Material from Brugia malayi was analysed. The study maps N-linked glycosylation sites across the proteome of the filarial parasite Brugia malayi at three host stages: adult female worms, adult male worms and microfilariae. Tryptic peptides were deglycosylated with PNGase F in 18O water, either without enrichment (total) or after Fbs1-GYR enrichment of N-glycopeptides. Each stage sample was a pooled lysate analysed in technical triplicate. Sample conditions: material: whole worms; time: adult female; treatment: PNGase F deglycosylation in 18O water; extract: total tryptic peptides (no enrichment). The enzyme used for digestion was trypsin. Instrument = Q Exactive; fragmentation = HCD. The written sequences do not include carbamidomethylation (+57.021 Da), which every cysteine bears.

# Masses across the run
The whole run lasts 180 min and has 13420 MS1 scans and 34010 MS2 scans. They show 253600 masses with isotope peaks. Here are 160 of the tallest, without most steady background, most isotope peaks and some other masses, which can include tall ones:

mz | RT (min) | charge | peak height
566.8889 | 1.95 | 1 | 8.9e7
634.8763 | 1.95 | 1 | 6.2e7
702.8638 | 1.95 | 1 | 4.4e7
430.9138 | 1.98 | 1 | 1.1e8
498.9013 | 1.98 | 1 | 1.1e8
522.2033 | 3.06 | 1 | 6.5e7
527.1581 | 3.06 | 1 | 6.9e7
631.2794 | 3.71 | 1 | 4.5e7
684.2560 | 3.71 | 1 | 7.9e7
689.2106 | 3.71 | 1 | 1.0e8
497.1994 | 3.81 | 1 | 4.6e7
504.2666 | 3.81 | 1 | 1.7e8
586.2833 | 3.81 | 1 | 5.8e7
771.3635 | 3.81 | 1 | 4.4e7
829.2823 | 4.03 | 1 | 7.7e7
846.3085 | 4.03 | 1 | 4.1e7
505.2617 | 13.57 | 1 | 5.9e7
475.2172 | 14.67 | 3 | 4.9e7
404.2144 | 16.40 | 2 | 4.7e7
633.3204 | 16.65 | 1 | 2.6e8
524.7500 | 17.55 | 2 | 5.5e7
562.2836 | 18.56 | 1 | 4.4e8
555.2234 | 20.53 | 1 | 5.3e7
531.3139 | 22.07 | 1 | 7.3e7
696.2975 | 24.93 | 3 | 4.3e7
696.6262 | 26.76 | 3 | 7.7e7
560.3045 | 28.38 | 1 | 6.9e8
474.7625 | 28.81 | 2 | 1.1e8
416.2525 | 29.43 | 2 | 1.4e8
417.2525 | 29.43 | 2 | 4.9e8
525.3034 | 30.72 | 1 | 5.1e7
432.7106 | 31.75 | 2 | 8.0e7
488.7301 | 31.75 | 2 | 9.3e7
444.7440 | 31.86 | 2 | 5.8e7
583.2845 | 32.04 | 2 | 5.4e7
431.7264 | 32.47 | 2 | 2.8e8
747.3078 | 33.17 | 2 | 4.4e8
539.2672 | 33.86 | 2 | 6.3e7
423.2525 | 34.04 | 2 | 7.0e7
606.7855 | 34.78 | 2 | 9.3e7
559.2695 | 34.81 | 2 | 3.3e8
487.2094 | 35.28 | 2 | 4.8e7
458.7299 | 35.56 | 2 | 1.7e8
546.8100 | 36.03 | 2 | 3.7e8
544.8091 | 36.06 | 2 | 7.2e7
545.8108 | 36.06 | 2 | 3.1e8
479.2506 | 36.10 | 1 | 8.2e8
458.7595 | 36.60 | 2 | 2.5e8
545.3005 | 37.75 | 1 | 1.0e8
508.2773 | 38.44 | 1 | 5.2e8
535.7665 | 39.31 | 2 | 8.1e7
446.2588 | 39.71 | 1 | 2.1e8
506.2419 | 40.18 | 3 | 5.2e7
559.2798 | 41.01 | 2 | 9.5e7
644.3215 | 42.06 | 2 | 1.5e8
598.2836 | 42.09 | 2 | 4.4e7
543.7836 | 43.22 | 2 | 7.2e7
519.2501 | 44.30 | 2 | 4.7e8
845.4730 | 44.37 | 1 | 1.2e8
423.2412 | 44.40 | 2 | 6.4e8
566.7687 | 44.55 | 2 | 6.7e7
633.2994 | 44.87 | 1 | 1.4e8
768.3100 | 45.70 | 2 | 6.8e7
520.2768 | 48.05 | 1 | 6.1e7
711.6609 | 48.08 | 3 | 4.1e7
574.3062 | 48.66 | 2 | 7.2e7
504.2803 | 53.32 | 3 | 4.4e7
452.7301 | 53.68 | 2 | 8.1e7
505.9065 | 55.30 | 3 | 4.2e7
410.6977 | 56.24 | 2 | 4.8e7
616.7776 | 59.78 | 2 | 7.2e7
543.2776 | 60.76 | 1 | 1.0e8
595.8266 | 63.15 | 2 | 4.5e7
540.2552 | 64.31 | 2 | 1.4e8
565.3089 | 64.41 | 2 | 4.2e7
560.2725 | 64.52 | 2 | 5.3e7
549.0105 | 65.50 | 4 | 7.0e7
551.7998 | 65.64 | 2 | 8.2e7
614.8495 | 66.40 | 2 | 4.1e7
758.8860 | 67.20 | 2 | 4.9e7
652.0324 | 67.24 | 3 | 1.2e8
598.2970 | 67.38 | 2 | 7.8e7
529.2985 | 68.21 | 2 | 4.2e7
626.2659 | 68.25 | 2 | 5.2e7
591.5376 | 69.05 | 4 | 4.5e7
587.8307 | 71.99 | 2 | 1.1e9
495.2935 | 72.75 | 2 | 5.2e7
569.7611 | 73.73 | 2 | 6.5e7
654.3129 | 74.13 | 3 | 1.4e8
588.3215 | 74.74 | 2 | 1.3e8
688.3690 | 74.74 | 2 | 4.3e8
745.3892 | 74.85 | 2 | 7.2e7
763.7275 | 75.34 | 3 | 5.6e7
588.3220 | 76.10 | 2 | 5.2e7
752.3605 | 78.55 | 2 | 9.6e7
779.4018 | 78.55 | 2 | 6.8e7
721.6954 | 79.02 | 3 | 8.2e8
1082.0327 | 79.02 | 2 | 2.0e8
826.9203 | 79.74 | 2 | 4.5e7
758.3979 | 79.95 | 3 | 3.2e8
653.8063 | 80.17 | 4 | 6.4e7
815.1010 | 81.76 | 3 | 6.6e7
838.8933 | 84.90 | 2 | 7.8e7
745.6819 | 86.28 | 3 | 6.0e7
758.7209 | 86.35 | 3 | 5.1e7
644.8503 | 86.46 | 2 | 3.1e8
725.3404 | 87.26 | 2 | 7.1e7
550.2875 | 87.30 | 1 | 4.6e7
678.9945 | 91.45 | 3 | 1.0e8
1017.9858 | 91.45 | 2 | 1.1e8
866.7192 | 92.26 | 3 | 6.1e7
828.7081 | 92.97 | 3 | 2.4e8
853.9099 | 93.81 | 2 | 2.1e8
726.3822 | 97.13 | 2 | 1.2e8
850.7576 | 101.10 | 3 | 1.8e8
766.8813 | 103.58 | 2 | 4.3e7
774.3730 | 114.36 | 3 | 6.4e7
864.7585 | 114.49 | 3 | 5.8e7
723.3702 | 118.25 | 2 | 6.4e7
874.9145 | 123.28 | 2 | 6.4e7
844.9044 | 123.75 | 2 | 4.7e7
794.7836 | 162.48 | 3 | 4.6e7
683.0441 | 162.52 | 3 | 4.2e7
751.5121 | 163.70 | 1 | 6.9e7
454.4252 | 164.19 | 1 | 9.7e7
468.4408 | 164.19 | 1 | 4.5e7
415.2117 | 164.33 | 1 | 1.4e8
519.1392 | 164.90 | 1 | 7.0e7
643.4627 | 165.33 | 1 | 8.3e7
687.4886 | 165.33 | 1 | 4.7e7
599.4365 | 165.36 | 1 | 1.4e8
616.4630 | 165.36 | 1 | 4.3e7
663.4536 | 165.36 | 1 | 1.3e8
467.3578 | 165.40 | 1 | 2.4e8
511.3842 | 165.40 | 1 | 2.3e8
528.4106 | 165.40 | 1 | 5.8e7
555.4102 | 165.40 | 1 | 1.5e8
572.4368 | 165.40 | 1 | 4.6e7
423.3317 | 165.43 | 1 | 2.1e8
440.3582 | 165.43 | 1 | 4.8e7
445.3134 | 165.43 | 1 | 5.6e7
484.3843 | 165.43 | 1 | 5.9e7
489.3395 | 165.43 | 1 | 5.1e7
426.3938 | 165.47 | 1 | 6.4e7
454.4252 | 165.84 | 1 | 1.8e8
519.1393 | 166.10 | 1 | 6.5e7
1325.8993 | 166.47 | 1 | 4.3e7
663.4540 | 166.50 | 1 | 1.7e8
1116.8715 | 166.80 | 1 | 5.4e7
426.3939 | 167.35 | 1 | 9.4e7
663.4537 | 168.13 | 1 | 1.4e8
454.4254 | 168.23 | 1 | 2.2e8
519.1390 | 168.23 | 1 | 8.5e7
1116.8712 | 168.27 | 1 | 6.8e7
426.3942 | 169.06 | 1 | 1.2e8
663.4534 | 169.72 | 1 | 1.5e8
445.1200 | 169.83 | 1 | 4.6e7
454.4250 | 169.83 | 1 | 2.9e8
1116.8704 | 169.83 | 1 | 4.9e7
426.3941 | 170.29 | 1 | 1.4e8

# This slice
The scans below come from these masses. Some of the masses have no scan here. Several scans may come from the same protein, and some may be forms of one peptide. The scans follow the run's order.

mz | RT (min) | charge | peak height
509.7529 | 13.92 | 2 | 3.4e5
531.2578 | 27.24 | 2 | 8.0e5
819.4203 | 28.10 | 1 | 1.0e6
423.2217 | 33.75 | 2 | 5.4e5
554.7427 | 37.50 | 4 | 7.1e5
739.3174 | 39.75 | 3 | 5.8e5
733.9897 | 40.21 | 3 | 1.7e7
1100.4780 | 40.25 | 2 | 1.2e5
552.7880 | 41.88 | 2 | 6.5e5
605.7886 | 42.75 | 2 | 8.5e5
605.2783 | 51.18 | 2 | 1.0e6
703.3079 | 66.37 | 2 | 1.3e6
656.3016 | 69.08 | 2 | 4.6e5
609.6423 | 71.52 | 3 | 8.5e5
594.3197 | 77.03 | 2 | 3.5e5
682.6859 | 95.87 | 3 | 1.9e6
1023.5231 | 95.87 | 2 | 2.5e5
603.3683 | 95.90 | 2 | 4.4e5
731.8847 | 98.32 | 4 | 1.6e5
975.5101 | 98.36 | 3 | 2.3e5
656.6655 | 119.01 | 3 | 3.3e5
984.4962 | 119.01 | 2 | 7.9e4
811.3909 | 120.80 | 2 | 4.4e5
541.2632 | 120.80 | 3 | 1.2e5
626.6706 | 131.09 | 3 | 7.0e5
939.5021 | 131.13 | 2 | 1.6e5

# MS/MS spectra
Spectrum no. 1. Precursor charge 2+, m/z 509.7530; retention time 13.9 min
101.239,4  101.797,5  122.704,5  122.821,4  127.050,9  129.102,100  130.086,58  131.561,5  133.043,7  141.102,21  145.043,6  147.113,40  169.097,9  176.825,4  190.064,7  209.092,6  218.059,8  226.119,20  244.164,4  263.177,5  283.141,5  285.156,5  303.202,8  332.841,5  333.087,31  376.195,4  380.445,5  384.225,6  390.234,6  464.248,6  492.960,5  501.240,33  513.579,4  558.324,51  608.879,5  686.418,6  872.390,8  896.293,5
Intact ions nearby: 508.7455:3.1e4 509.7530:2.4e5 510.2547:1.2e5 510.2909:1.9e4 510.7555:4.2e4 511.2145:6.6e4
Candidate: CGDKPASGVK, probability 0.99
Source protein: BMA-TTR-51 (bma-ttr-51, A0A0K0JFV0)
Matched peaks:
147.113  y1
303.202  y3
390.234  y4
558.324  y6
686.418  y7
218.059  b2
333.087  b3
872.390  b9
129.102  y1-H2O
130.086  y1-NH3
133.043  a1
190.064  a2
501.240  prec-NH3^2
141.102  int(PA-CO)
169.097  int(PA)
384.225  int(KPAS)

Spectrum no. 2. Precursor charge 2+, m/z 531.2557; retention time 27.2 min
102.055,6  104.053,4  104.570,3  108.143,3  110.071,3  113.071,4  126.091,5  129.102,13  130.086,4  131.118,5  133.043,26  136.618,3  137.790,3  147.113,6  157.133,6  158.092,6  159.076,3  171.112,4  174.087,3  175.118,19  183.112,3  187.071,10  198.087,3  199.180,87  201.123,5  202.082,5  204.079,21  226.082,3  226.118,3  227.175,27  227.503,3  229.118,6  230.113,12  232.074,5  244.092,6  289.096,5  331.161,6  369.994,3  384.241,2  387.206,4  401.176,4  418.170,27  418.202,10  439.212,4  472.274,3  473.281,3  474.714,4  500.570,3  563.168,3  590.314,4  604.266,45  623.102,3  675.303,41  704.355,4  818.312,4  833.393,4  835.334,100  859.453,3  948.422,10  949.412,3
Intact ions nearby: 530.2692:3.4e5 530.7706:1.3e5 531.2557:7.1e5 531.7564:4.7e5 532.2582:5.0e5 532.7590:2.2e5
Candidate: LICAGENER, probability 0.99
Source protein: Glutathione reductase (Bma-gsr-1, A0A0K0J7H1)
Matched peaks:
175.118  y1
418.202  y3
604.266  y5
675.303  y6
835.334  y7
418.170  y7^2
948.422  y8
474.714  y8^2
227.175  b2
387.206  b3
158.092  y1-NH3
401.176  y3-NH3
818.312  y7-NH3
199.180  a2
159.076  int(GE-CO)
187.071  int(GE)
204.079  int(CA-CO)
226.082  int(EN-H2O)
232.074  int(CA)
244.092  int(EN)
289.096  int(CAG)
102.055  imm(E)
133.043  imm(C(cam))

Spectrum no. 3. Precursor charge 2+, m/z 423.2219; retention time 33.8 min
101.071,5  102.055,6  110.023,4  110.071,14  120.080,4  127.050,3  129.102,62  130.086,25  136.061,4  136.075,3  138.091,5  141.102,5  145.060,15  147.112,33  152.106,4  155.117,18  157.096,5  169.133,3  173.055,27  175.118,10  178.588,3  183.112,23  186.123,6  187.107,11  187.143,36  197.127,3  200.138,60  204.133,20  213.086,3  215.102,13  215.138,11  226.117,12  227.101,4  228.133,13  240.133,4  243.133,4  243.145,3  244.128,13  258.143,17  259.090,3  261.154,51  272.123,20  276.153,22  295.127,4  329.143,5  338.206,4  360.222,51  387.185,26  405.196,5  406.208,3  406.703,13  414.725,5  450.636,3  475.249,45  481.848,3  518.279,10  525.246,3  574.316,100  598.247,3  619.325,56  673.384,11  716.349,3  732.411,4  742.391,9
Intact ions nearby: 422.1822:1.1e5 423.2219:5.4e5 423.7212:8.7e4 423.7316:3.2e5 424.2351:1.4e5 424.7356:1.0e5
Candidate: DGVVDVGGK, probability 0.99
Source protein: Glutathione reductase (Bma-gsr-1, A0A0K0J7H1)
Matched peaks:
147.112  y1
204.133  y2
261.154  y3
360.222  y4
475.249  y5
574.316  y6
673.384  y7
173.055  b2
272.123  b3
129.102  y1-H2O
130.086  y1-NH3
186.123  y2-H2O
187.107  y2-NH3
243.145  y3-H2O
145.060  a2
244.128  a3
157.096  int(GV)
215.102  int(VD)
329.143  int(DVGG)

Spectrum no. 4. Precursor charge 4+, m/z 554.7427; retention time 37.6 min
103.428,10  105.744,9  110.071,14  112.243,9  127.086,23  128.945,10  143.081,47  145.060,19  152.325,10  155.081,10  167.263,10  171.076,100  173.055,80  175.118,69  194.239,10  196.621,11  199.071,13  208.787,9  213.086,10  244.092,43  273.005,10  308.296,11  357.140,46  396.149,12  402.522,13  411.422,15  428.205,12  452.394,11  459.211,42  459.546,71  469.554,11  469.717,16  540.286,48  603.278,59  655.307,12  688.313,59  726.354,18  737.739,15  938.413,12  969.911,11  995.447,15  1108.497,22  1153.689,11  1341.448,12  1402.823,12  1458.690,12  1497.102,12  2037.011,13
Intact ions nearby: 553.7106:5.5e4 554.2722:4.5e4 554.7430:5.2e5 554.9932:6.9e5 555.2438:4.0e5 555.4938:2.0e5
Candidate: DGAP[Oxidation]GEGP[Oxidation]GAP[Oxidation]GPP[Oxidation]GPDADLHDR, probability 0.70; or another sequence or form, probability 0.30
Source protein: BMA-COL-48 (bma-col-48, A0A0J9XPT7), if the peptide is right
Matched peaks:
175.118  y1
540.286  y4
655.307  y5
726.354  y6
469.717  y8^2
995.447  y9
1108.497  y10
603.278  y11^2
402.522  y11^3
688.313  y13^2
459.211  y13^3
173.055  b2
244.092  b3
357.140  b4
396.149  b5-H2O
145.060  a2
127.086  int(GP-CO)
143.081  int(P[Oxidation]G-CO)
155.081  int(GP)
171.076  int(P[Oxidation]G)
213.086  int(PD)
110.071  imm(H)
459.546  y13^3 13C

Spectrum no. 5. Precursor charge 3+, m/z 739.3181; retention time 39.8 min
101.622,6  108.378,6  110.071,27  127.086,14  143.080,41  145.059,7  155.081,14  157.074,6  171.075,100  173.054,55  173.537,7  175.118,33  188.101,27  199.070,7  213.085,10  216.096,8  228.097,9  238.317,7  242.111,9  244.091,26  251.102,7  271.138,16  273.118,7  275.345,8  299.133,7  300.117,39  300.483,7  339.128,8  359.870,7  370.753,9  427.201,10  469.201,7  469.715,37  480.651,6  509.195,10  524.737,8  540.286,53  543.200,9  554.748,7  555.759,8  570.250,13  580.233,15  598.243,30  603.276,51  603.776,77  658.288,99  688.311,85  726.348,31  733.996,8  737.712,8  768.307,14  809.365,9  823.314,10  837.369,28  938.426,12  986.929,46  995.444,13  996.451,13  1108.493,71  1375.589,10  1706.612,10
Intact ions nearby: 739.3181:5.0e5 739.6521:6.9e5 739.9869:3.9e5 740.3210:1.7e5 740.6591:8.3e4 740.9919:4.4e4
Candidate: DGAP[Oxidation]GEGP[Oxidation]GAP[Oxidation]GPP[Oxidation]GPDADLHDR, probability 0.70; or another sequence or form, probability 0.30
Source protein: BMA-COL-48 (bma-col-48, A0A0J9XPT7), if the peptide is right
Matched peaks:
175.118  y1
427.201  y3
540.286  y4
726.348  y6
938.426  y8
469.715  y8^2
995.444  y9
1108.493  y10
554.748  y10^2
603.276  y11^2
688.311  y13^2
837.369  y17^2
986.929  y20^2
658.288  y20^3
173.054  b2
244.091  b3
543.200  b6
273.118  y2-NH3
339.128  b4-H2O
823.314  b10-H2O
145.059  a2
216.096  a3
127.086  int(GP-CO)
143.080  int(P[Oxidation]G-CO)
155.081  int(GP)
171.075  int(P[Oxidation]G)
213.085  int(PD)
228.097  int(GP[Oxidation]G)
242.111  int(GAP[Oxidation])
299.133  int(GAP[Oxidation]G)
300.117  int(P[Oxidation]GE)
110.071  imm(H)
996.451  y9 13C

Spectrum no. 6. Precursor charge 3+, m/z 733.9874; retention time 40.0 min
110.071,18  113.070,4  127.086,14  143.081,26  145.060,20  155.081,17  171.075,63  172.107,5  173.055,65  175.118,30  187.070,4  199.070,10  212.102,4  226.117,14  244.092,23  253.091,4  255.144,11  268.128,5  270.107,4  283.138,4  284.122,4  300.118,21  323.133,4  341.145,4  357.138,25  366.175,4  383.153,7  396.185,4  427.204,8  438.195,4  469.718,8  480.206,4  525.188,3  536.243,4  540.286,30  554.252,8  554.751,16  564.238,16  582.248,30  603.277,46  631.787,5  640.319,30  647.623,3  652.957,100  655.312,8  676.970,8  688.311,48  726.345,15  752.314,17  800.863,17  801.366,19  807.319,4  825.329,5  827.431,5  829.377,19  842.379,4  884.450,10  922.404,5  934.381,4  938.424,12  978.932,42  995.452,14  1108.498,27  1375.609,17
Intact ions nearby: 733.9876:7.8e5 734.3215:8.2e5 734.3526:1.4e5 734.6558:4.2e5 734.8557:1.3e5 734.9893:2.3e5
Candidate: DGAP[Oxidation]GEGPGAP[Oxidation]GPP[Oxidation]GPDADLHDR, probability 0.90
Source protein: BMA-COL-48 (bma-col-48, A0A0J9XPT7)
Matched peaks:
175.118  y1
427.204  y3
540.286  y4
655.312  y5
726.345  y6
938.424  y8
469.718  y8^2
995.452  y9
1108.498  y10
554.751  y10^2
603.277  y11^2
631.787  y12^2
1375.609  y13
688.311  y13^2
800.863  y16^2
829.377  y17^2
922.404  y19^2
978.932  y20^2
652.957  y20^3
173.055  b2
244.092  b3
357.138  b4
825.329  b10
525.188  b6-H2O
807.319  b10-H2O
145.060  a2
127.086  int(GP-CO)
143.081  int(P[Oxidation]G-CO)
155.081  int(GP)
171.075  int(P[Oxidation]G)
187.070  int(GE)
212.102  int(GPG)
226.117  int(PGA)
253.091  int(HD)
268.128  int(P[Oxidation]GP)
270.107  int(GPD)
283.138  int(GPGA)
284.122  int(EGP)
300.118  int(P[Oxidation]GE)
341.145  int(GEGP)
366.175  int(DLH)
383.153  int(P[Oxidation]GPD)
396.185  int(PGAP[Oxidation]G)
438.195  int(P[Oxidation]GPP[Oxidation]G)
480.206  int(PP[Oxidation]GPD)
110.071  imm(H)
801.366  y16^2 13C

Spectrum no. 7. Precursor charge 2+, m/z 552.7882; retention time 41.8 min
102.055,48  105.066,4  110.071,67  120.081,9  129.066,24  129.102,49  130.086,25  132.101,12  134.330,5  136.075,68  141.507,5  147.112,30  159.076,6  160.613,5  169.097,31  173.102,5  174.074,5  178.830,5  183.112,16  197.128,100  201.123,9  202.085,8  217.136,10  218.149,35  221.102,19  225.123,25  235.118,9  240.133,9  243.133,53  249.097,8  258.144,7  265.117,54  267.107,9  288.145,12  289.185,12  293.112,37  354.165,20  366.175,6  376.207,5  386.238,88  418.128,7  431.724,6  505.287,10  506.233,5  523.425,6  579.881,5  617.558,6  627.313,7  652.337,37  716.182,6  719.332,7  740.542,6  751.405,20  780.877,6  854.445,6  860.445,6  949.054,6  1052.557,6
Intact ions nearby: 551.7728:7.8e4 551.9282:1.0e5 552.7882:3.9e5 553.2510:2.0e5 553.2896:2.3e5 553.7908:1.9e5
Candidate: [Gln->pyro-Glu]-QIEVEHPAAK, probability 0.99
Source protein: T-complex protein 1 subunit alpha (Bma-cct-1, A0A0K0JJG4)
Matched peaks:
147.112  y1
218.149  y2
289.185  y3
386.238  y4
652.337  y6
751.405  y7
376.207  y7^2
225.123  b2
354.165  b3
719.332  b6
129.102  y1-H2O
130.086  y1-NH3
201.123  y2-NH3
431.724  y8-H2O^2
197.128  a2
169.097  int(PA)
235.118  int(HP)
240.133  int(PAA)
243.133  int(IE)
249.097  int(EH-H2O)
267.107  int(EH)
366.175  int(VEH)
102.055  imm(E)
110.071  imm(H)

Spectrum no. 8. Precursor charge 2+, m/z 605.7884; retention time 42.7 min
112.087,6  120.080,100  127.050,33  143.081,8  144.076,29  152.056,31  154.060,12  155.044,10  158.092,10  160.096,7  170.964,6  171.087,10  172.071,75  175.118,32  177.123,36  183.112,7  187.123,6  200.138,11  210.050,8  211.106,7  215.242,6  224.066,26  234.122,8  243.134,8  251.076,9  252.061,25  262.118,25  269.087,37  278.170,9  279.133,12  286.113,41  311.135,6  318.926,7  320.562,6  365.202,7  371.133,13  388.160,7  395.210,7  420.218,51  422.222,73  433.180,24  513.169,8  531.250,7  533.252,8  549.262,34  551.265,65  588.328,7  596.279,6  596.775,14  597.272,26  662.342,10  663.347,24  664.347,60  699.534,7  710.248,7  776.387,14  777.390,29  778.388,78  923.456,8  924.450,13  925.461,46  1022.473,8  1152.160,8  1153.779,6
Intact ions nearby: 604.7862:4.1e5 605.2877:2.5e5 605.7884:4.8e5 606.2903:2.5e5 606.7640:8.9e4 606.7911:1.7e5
Candidate: NGNFNLEGSTR at M+2, probability 0.99
Source protein: BMA-TTR-51 (bma-ttr-51, A0A0K0JFV0)
Matched peaks:
175.118  y1
420.218  y4
549.262  y5
662.342  y6
776.387  y7
923.456  y8
172.071  b2
286.113  b3
433.180  b4
158.092  y1-NH3
531.250  y5-H2O
154.060  b2-H2O
155.044  b2-NH3
269.087  b3-NH3
144.076  a2
112.087  imm(R-NH3)
120.080  imm(F)
663.347  y6 13C
664.347  y6 13C2
777.390  y7 13C
778.388  y7 13C2

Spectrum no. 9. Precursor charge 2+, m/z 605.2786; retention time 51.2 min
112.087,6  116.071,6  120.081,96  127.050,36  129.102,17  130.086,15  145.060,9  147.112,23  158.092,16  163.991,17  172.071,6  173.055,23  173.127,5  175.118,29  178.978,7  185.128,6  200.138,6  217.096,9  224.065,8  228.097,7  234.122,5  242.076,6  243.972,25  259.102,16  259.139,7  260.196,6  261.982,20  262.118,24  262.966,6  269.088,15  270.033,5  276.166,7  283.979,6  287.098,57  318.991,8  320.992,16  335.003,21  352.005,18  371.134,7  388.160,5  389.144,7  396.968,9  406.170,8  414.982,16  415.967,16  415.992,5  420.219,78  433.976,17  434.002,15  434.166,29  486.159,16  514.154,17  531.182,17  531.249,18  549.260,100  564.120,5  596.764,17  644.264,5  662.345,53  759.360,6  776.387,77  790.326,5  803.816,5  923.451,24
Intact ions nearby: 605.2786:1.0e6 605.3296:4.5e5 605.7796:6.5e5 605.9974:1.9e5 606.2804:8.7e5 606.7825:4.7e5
Candidate: N[Deamidated]GNFNLEGSTR, probability 0.95
Source protein: BMA-TTR-51 (bma-ttr-51, A0A0K0JFV0)
Matched peaks:
175.118  y1
276.166  y2
420.219  y4
549.260  y5
662.345  y6
776.387  y7
923.451  y8
173.055  b2
287.098  b3
434.166  b4
158.092  y1-NH3
259.139  y2-NH3
531.249  y5-H2O
759.360  y7-NH3
269.088  b3-H2O
531.182  b5-NH3
644.264  b6-NH3
145.060  a2
259.102  a3
406.170  a4
596.764  prec-NH3^2
172.071  int(GN)
234.122  int(NF-CO)
262.118  int(NF)
112.087  imm(R-NH3)
120.081  imm(F)

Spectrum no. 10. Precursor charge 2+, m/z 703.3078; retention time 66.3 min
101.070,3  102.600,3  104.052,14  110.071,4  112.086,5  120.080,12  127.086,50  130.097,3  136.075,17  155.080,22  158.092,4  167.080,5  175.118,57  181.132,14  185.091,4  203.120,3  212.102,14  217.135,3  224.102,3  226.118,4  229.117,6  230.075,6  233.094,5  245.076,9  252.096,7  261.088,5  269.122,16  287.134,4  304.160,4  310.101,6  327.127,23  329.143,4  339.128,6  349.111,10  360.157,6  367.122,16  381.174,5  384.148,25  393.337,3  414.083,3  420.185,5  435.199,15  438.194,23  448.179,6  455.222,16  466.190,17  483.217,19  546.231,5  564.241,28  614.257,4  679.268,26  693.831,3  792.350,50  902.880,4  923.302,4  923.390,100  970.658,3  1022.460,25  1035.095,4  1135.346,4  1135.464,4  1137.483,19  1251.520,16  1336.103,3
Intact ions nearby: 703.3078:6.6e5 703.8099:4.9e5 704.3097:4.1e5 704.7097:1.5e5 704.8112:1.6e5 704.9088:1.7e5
Candidate: GPNDVMLDEMER, probability 0.99
Source protein: T-complex protein 1 subunit alpha (Bma-cct-1, A0A0K0JJG4)
Matched peaks:
175.118  y1
304.160  y2
435.199  y3
564.241  y4
679.268  y5
792.350  y6
923.390  y7
1022.460  y8
1137.483  y9
1251.520  y10
155.080  b2
269.122  b3
384.148  b4
483.217  b5
614.257  b6
158.092  y1-NH3
287.134  y2-NH3
546.231  y4-H2O
252.096  b3-NH3
367.122  b4-NH3
466.190  b5-NH3
127.086  a2
455.222  a5
212.102  int(PN)
229.117  int(LD)
230.075  int(ND)
233.094  int(EM-CO)
245.076  int(DE)
261.088  int(EM)
327.127  int(PND)
329.143  int(NDV)
360.157  int(MLD)
104.052  imm(M)
112.086  imm(R-NH3)

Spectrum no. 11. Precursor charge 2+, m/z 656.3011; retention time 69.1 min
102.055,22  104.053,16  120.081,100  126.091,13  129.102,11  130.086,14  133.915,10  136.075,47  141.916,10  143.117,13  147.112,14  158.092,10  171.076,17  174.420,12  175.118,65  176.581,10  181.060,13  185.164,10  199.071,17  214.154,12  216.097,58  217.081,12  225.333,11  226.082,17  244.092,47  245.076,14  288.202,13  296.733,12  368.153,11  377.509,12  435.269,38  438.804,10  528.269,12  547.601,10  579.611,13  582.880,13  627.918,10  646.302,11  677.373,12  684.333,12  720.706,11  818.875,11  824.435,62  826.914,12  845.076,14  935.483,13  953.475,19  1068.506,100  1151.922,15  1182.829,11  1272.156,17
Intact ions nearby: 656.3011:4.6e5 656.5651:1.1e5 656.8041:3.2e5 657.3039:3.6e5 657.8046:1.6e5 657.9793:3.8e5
Candidate: NEDEFNQFIR, probability 0.99
Source protein: BMA-GLRX-3 (bma-glrx-3, A0A0H5S9R9)
Matched peaks:
175.118  y1
288.202  y2
435.269  y3
677.373  y5
824.435  y6
953.475  y7
1068.506  y8
244.092  b2
158.092  y1-NH3
226.082  b2-H2O
216.097  a2
217.081  int(ED-CO)
245.076  int(ED)
102.055  imm(E)
120.081  imm(F)

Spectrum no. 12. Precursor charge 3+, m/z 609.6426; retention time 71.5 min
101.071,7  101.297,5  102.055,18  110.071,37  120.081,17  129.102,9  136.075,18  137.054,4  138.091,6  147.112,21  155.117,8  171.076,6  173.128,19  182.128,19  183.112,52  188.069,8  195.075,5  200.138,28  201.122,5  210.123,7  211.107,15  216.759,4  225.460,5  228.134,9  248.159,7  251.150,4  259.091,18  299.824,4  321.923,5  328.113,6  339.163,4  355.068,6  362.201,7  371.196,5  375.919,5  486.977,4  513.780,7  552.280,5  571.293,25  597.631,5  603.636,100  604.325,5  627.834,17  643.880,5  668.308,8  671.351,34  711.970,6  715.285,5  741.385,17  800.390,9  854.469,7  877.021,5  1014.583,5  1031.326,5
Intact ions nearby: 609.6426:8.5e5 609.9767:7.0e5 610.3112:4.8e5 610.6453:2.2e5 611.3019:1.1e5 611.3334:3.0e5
Candidate: QVEESIDTALHEINTK, probability 0.99
Source protein: GCS light chain (Bm3077, A0A0K0J8R1)
Matched peaks:
147.112  y1
248.159  y2
362.201  y3
604.325  y5
741.385  y6
371.196  y6^2
854.469  y7
513.780  y9^2
571.293  y10^2
627.834  y11^2
671.351  y12^2
800.390  y14^2
228.134  b2
129.102  y1-H2O
210.123  b2-H2O
211.107  b2-NH3
339.163  b3-H2O
668.308  b12-NH3^2
101.071  a1
200.138  a2
603.636  prec-H2O^3
173.128  int(SI-CO)
183.112  int(SI-H2O)
201.122  int(SI)
251.150  int(LH)
259.091  int(EE)
102.055  imm(E)
110.071  imm(H)

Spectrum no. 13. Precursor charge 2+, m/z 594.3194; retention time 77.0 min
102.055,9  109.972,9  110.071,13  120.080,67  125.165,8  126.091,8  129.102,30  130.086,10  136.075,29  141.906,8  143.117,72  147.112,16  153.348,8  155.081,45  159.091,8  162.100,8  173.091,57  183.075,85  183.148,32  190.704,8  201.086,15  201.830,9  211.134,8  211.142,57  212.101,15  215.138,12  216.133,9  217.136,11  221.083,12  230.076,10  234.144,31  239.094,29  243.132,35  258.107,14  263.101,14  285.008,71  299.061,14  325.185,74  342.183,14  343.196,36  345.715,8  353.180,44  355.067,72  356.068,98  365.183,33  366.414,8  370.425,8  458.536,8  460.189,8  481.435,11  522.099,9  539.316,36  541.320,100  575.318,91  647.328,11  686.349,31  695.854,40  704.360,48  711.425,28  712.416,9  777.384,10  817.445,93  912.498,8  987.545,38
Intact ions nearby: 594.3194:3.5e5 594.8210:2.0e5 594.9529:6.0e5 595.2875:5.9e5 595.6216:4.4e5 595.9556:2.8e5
Candidate: EAGILEPLMSK, probability 0.99
Source protein: T-complex protein 1 subunit alpha (Bma-cct-1, A0A0K0JJG4)
Matched peaks:
147.112  y1
234.144  y2
365.183  y3
575.318  y5
704.360  y6
817.445  y7
987.545  y9
201.086  b2
258.107  b3
129.102  y1-H2O
130.086  y1-NH3
216.133  y2-H2O
686.349  y6-H2O
183.075  b2-H2O
353.180  b4-H2O
102.055  a1
173.091  a2
342.183  int(PLM)

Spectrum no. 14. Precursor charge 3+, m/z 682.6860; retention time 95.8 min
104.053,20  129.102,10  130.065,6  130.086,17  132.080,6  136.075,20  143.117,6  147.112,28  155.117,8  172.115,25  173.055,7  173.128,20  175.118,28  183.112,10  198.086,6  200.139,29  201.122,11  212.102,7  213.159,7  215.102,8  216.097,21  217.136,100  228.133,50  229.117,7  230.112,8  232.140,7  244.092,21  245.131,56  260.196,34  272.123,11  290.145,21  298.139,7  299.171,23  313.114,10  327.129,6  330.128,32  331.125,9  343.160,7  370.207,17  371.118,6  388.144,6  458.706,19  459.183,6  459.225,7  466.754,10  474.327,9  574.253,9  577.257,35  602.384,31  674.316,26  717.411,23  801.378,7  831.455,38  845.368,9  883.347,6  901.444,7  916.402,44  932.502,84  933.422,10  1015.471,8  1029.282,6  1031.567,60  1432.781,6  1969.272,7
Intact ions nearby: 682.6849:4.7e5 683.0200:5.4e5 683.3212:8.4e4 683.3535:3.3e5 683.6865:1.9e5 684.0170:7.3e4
Candidate: MLVDDVGDAVVTNDGATILK, probability 0.99
Source protein: T-complex protein 1 subunit alpha (Bma-cct-1, A0A0K0JJG4)
Matched peaks:
147.112  y1
260.196  y2
474.327  y4
602.384  y6
717.411  y7
831.455  y8
932.502  y9
466.754  y9^2
1031.567  y10
245.131  b2
459.225  b4
574.253  b5
845.368  b8
916.402  b9
1015.471  b10
129.102  y1-H2O
130.086  y1-NH3
217.136  a2
173.055  int(GD)
173.128  int(VT-CO)
183.112  int(VT-H2O)
198.086  int(TN-H2O)
201.122  int(VT)
212.102  int(GAT-H2O)
213.159  int(LV)
215.102  int(VD)
216.097  int(TN)
230.112  int(GAT)
244.092  int(GDA)
272.123  int(DVG)
313.114  int(TND-H2O)
330.128  int(VDD)
331.125  int(TND)
343.160  int(VGDA)
388.144  int(TNDG)
104.053  imm(M)

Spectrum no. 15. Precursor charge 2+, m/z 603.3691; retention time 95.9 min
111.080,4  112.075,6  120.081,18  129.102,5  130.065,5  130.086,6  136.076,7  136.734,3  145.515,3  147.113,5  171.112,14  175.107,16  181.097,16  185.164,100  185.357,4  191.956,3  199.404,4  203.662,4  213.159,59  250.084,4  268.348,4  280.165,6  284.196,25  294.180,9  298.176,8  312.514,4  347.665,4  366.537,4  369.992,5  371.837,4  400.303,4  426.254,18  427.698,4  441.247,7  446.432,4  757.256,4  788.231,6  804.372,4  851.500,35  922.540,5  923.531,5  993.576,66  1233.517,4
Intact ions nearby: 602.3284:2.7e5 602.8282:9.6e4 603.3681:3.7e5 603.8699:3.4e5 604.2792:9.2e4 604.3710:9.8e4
Candidate: IVAAPTVLFFK, probability 0.99
Source protein: BMA-GLRX-3 (bma-glrx-3, A0A0H5S9R9)
Matched peaks:
147.113  y1
294.180  y2
441.247  y3
851.500  y7
426.254  y7^2
922.540  y8
993.576  y9
213.159  b2
284.196  b3
129.102  y1-H2O
130.086  y1-NH3
185.164  a2
171.112  int(VA)
280.165  int(PTV-H2O)
298.176  int(PTV)
120.081  imm(F)

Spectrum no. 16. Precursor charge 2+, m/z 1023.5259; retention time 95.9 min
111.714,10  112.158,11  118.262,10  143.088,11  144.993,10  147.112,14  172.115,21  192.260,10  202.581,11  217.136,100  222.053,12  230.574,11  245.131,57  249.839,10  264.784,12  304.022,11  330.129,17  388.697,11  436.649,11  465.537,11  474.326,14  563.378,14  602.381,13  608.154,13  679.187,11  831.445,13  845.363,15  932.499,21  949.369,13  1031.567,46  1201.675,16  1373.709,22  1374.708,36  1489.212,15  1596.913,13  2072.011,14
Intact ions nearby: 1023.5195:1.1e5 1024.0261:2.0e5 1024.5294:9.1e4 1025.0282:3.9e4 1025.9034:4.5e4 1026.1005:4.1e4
Same neutral mass as scan 14, at another charge and at about the same time. The peaks in common include that scan's b2, b8, y1, y4, y6, y8, y9 and y10.
Candidate: MLVDDVGDAVVTNDGATILK, probability 0.90
Source protein: T-complex protein 1 subunit alpha (Bma-cct-1, A0A0K0JJG4)
Matched peaks:
147.112  y1
474.326  y4
602.381  y6
831.445  y8
932.499  y9
1031.567  y10
1201.675  y12
1373.709  y14
245.131  b2
845.363  b8
217.136  a2
330.129  int(VDD)

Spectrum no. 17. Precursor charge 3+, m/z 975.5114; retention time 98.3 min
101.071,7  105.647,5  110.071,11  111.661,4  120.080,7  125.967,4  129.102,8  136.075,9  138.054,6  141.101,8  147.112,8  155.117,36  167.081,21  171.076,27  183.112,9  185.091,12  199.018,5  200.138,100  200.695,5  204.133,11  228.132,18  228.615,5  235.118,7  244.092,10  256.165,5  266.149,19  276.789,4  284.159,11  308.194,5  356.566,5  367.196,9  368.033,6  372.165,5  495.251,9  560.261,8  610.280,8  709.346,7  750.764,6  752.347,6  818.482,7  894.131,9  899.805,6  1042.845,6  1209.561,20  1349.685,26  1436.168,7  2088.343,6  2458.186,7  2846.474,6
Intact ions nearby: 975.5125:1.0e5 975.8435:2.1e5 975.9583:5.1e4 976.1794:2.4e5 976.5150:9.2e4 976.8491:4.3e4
Candidate: NIPSVVFSHPPLGTVGLTEAQAVDQYGK, probability 0.90
Source protein: Glutathione reductase (Bma-gsr-1, A0A0K0J7H1)
Matched peaks:
147.112  y1
204.133  y2
367.196  y3
495.251  y4
610.280  y5
709.346  y6
1209.561  y11
228.132  b2
129.102  y1-H2O
200.138  a2
266.149  int(PSV-H2O)
284.159  int(PSV)
308.194  int(PPL)
372.165  int(FSH)
101.071  imm(Q)
110.071  imm(H)
120.080  imm(F)
136.075  imm(Y)

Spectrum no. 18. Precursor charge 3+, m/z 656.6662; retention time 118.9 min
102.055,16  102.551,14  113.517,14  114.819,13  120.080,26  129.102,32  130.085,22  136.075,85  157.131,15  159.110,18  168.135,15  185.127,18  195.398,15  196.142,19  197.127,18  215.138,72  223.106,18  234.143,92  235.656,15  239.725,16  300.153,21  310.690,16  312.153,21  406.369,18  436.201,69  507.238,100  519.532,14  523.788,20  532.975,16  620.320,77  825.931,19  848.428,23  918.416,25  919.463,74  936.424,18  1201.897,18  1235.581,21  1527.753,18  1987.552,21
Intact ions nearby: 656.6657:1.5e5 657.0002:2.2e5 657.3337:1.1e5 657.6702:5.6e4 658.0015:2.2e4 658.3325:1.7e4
Candidate: ELSYIENSLADILASDSK, probability 0.90
Source protein: Sialin (bma-slc-17.2.1, A0A0H5S4S7)
Matched peaks:
234.143  y2
436.201  y4
507.238  y5
620.320  y6
848.428  y8
919.463  y9
936.424  b8
1235.581  b11
129.102  y1-H2O
130.085  y1-NH3
312.153  b3-H2O
918.416  b8-H2O
102.055  a1
215.138  a2
157.131  int(LA-CO)
185.127  int(LA)
300.153  int(LAD)
136.075  imm(Y)

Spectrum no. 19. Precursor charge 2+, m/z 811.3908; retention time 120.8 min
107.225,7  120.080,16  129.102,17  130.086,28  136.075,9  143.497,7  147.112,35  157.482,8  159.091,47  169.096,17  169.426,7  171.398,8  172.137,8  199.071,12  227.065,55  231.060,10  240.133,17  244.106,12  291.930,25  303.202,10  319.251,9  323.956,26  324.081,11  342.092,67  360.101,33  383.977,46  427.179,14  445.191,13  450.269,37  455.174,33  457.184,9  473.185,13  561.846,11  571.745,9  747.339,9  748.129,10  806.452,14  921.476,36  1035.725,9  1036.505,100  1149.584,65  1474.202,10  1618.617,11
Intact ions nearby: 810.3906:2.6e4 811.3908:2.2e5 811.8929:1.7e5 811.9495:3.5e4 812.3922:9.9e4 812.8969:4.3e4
Candidate: EDDLLDDGWLFGVK, probability 0.99
Source protein: BMA-AMPH-1 (bma-amph-1, A0A0K0JF81)
Matched peaks:
147.112  y1
303.202  y3
450.269  y4
806.452  y7
921.476  y8
1036.505  y9
1149.584  y10
360.101  b3
473.185  b4
129.102  y1-H2O
130.086  y1-NH3
227.065  b2-H2O
342.092  b3-H2O
455.174  b4-H2O
445.191  a4
231.060  int(DD)
244.106  int(GW)
120.080  imm(F)
159.091  imm(W)

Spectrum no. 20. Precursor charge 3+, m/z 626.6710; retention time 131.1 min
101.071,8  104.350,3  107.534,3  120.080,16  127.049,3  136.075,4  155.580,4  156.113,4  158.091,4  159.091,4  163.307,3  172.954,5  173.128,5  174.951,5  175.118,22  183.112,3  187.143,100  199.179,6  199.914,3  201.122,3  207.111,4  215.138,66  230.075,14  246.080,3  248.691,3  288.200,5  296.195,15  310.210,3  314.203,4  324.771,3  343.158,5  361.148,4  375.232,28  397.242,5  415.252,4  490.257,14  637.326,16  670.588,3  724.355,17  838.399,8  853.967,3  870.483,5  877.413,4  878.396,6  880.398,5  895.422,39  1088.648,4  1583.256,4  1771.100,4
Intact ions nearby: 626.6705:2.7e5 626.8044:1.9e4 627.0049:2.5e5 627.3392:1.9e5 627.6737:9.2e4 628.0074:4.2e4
Candidate: TLVTLLDNLGNSFDSLR, probability 0.99
Source protein: BMA-AMPH-1 (bma-amph-1, A0A0K0JF81)
Matched peaks:
175.118  y1
288.200  y2
375.232  y3
490.257  y4
637.326  y5
724.355  y6
838.399  y7
895.422  y8
215.138  b2
314.203  b3
415.252  b4
870.483  b8
158.091  y1-NH3
877.413  y8-H2O
878.396  y8-NH3
296.195  b3-H2O
397.242  b4-H2O
187.143  a2
173.128  int(VT-CO)
183.112  int(VT-H2O)
201.122  int(VT)
230.075  int(DN)
343.158  int(LDN)
120.080  imm(F)

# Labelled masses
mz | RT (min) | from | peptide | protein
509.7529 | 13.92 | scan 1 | CGDKPASGVK | bma-ttr-51
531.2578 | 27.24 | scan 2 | LICAGENER | Bma-gsr-1
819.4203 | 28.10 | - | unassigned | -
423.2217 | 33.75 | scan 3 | DGVVDVGGK | Bma-gsr-1
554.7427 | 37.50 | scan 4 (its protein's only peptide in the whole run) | DGAP[Oxidation]GEGP[Oxidation]GAP[Oxidation]GPP[Oxidation]GPDADLHDR (uncertain) | bma-col-48, if the peptide is right (rests on one peptide)
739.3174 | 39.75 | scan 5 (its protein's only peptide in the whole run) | DGAP[Oxidation]GEGP[Oxidation]GAP[Oxidation]GPP[Oxidation]GPDADLHDR (uncertain) | bma-col-48, if the peptide is right (rests on one peptide)
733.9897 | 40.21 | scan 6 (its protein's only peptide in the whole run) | DGAP[Oxidation]GEGPGAP[Oxidation]GPP[Oxidation]GPDADLHDR | bma-col-48 (rests on one peptide)
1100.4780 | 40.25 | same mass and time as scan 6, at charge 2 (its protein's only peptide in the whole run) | DGAP[Oxidation]GEGPGAP[Oxidation]GPP[Oxidation]GPDADLHDR | bma-col-48 (rests on one peptide)
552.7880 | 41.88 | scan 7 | [Gln->pyro-Glu]-QIEVEHPAAK | Bma-cct-1
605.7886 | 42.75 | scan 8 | NGNFNLEGSTR at M+2 | bma-ttr-51
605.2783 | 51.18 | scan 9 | N[Deamidated]GNFNLEGSTR | bma-ttr-51
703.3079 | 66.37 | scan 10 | GPNDVMLDEMER | Bma-cct-1
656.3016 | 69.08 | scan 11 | NEDEFNQFIR | bma-glrx-3
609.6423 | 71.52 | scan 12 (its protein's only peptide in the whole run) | QVEESIDTALHEINTK | GCS light chain (A0A0K0J8R1) (rests on one peptide)
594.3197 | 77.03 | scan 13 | EAGILEPLMSK | Bma-cct-1
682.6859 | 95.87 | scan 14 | MLVDDVGDAVVTNDGATILK | Bma-cct-1
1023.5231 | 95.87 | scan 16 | MLVDDVGDAVVTNDGATILK | Bma-cct-1
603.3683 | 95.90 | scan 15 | IVAAPTVLFFK | bma-glrx-3
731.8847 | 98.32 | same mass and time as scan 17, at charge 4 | NIPSVVFSHPPLGTVGLTEAQAVDQYGK | Bma-gsr-1
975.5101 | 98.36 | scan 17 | NIPSVVFSHPPLGTVGLTEAQAVDQYGK | Bma-gsr-1
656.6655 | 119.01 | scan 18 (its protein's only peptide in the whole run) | ELSYIENSLADILASDSK | bma-slc-17.2.1 (rests on one peptide)
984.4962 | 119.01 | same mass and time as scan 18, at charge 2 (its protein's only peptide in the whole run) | ELSYIENSLADILASDSK | bma-slc-17.2.1 (rests on one peptide)
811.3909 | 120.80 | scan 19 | EDDLLDDGWLFGVK | bma-amph-1
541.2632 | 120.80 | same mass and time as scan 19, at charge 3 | EDDLLDDGWLFGVK | bma-amph-1
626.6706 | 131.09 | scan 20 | TLVTLLDNLGNSFDSLR | bma-amph-1
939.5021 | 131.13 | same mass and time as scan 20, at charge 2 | TLVTLLDNLGNSFDSLR | bma-amph-1

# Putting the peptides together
- Scans 1, 8 and 9: 2 peptides of BMA-TTR-51 (bma-ttr-51, A0A0K0JFV0). These scans cover residues 31-40 and 64-74 of its 138 residues.
- Scans 2, 3 and 17: 3 peptides of Glutathione reductase (Bma-gsr-1, A0A0K0J7H1). These scans cover residues 175-183, 393-420 and 448-456 of its 510 residues.
- Scans 7, 10, 13, 14 and 16: 4 peptides of T-complex protein 1 subunit alpha (Bma-cct-1, A0A0K0JJG4). These scans cover residues 48-77, 383-394 and 504-514 of its 552 residues.
- Scans 11 and 15: 2 peptides of BMA-GLRX-3 (bma-glrx-3, A0A0H5S9R9). These scans cover residues 131-140 and 193-203 of its 449 residues.
- Scans 19 and 20: 2 peptides of BMA-AMPH-1 (bma-amph-1, A0A0K0JF81). These scans cover residues 224-240 and 431-444 of its 461 residues.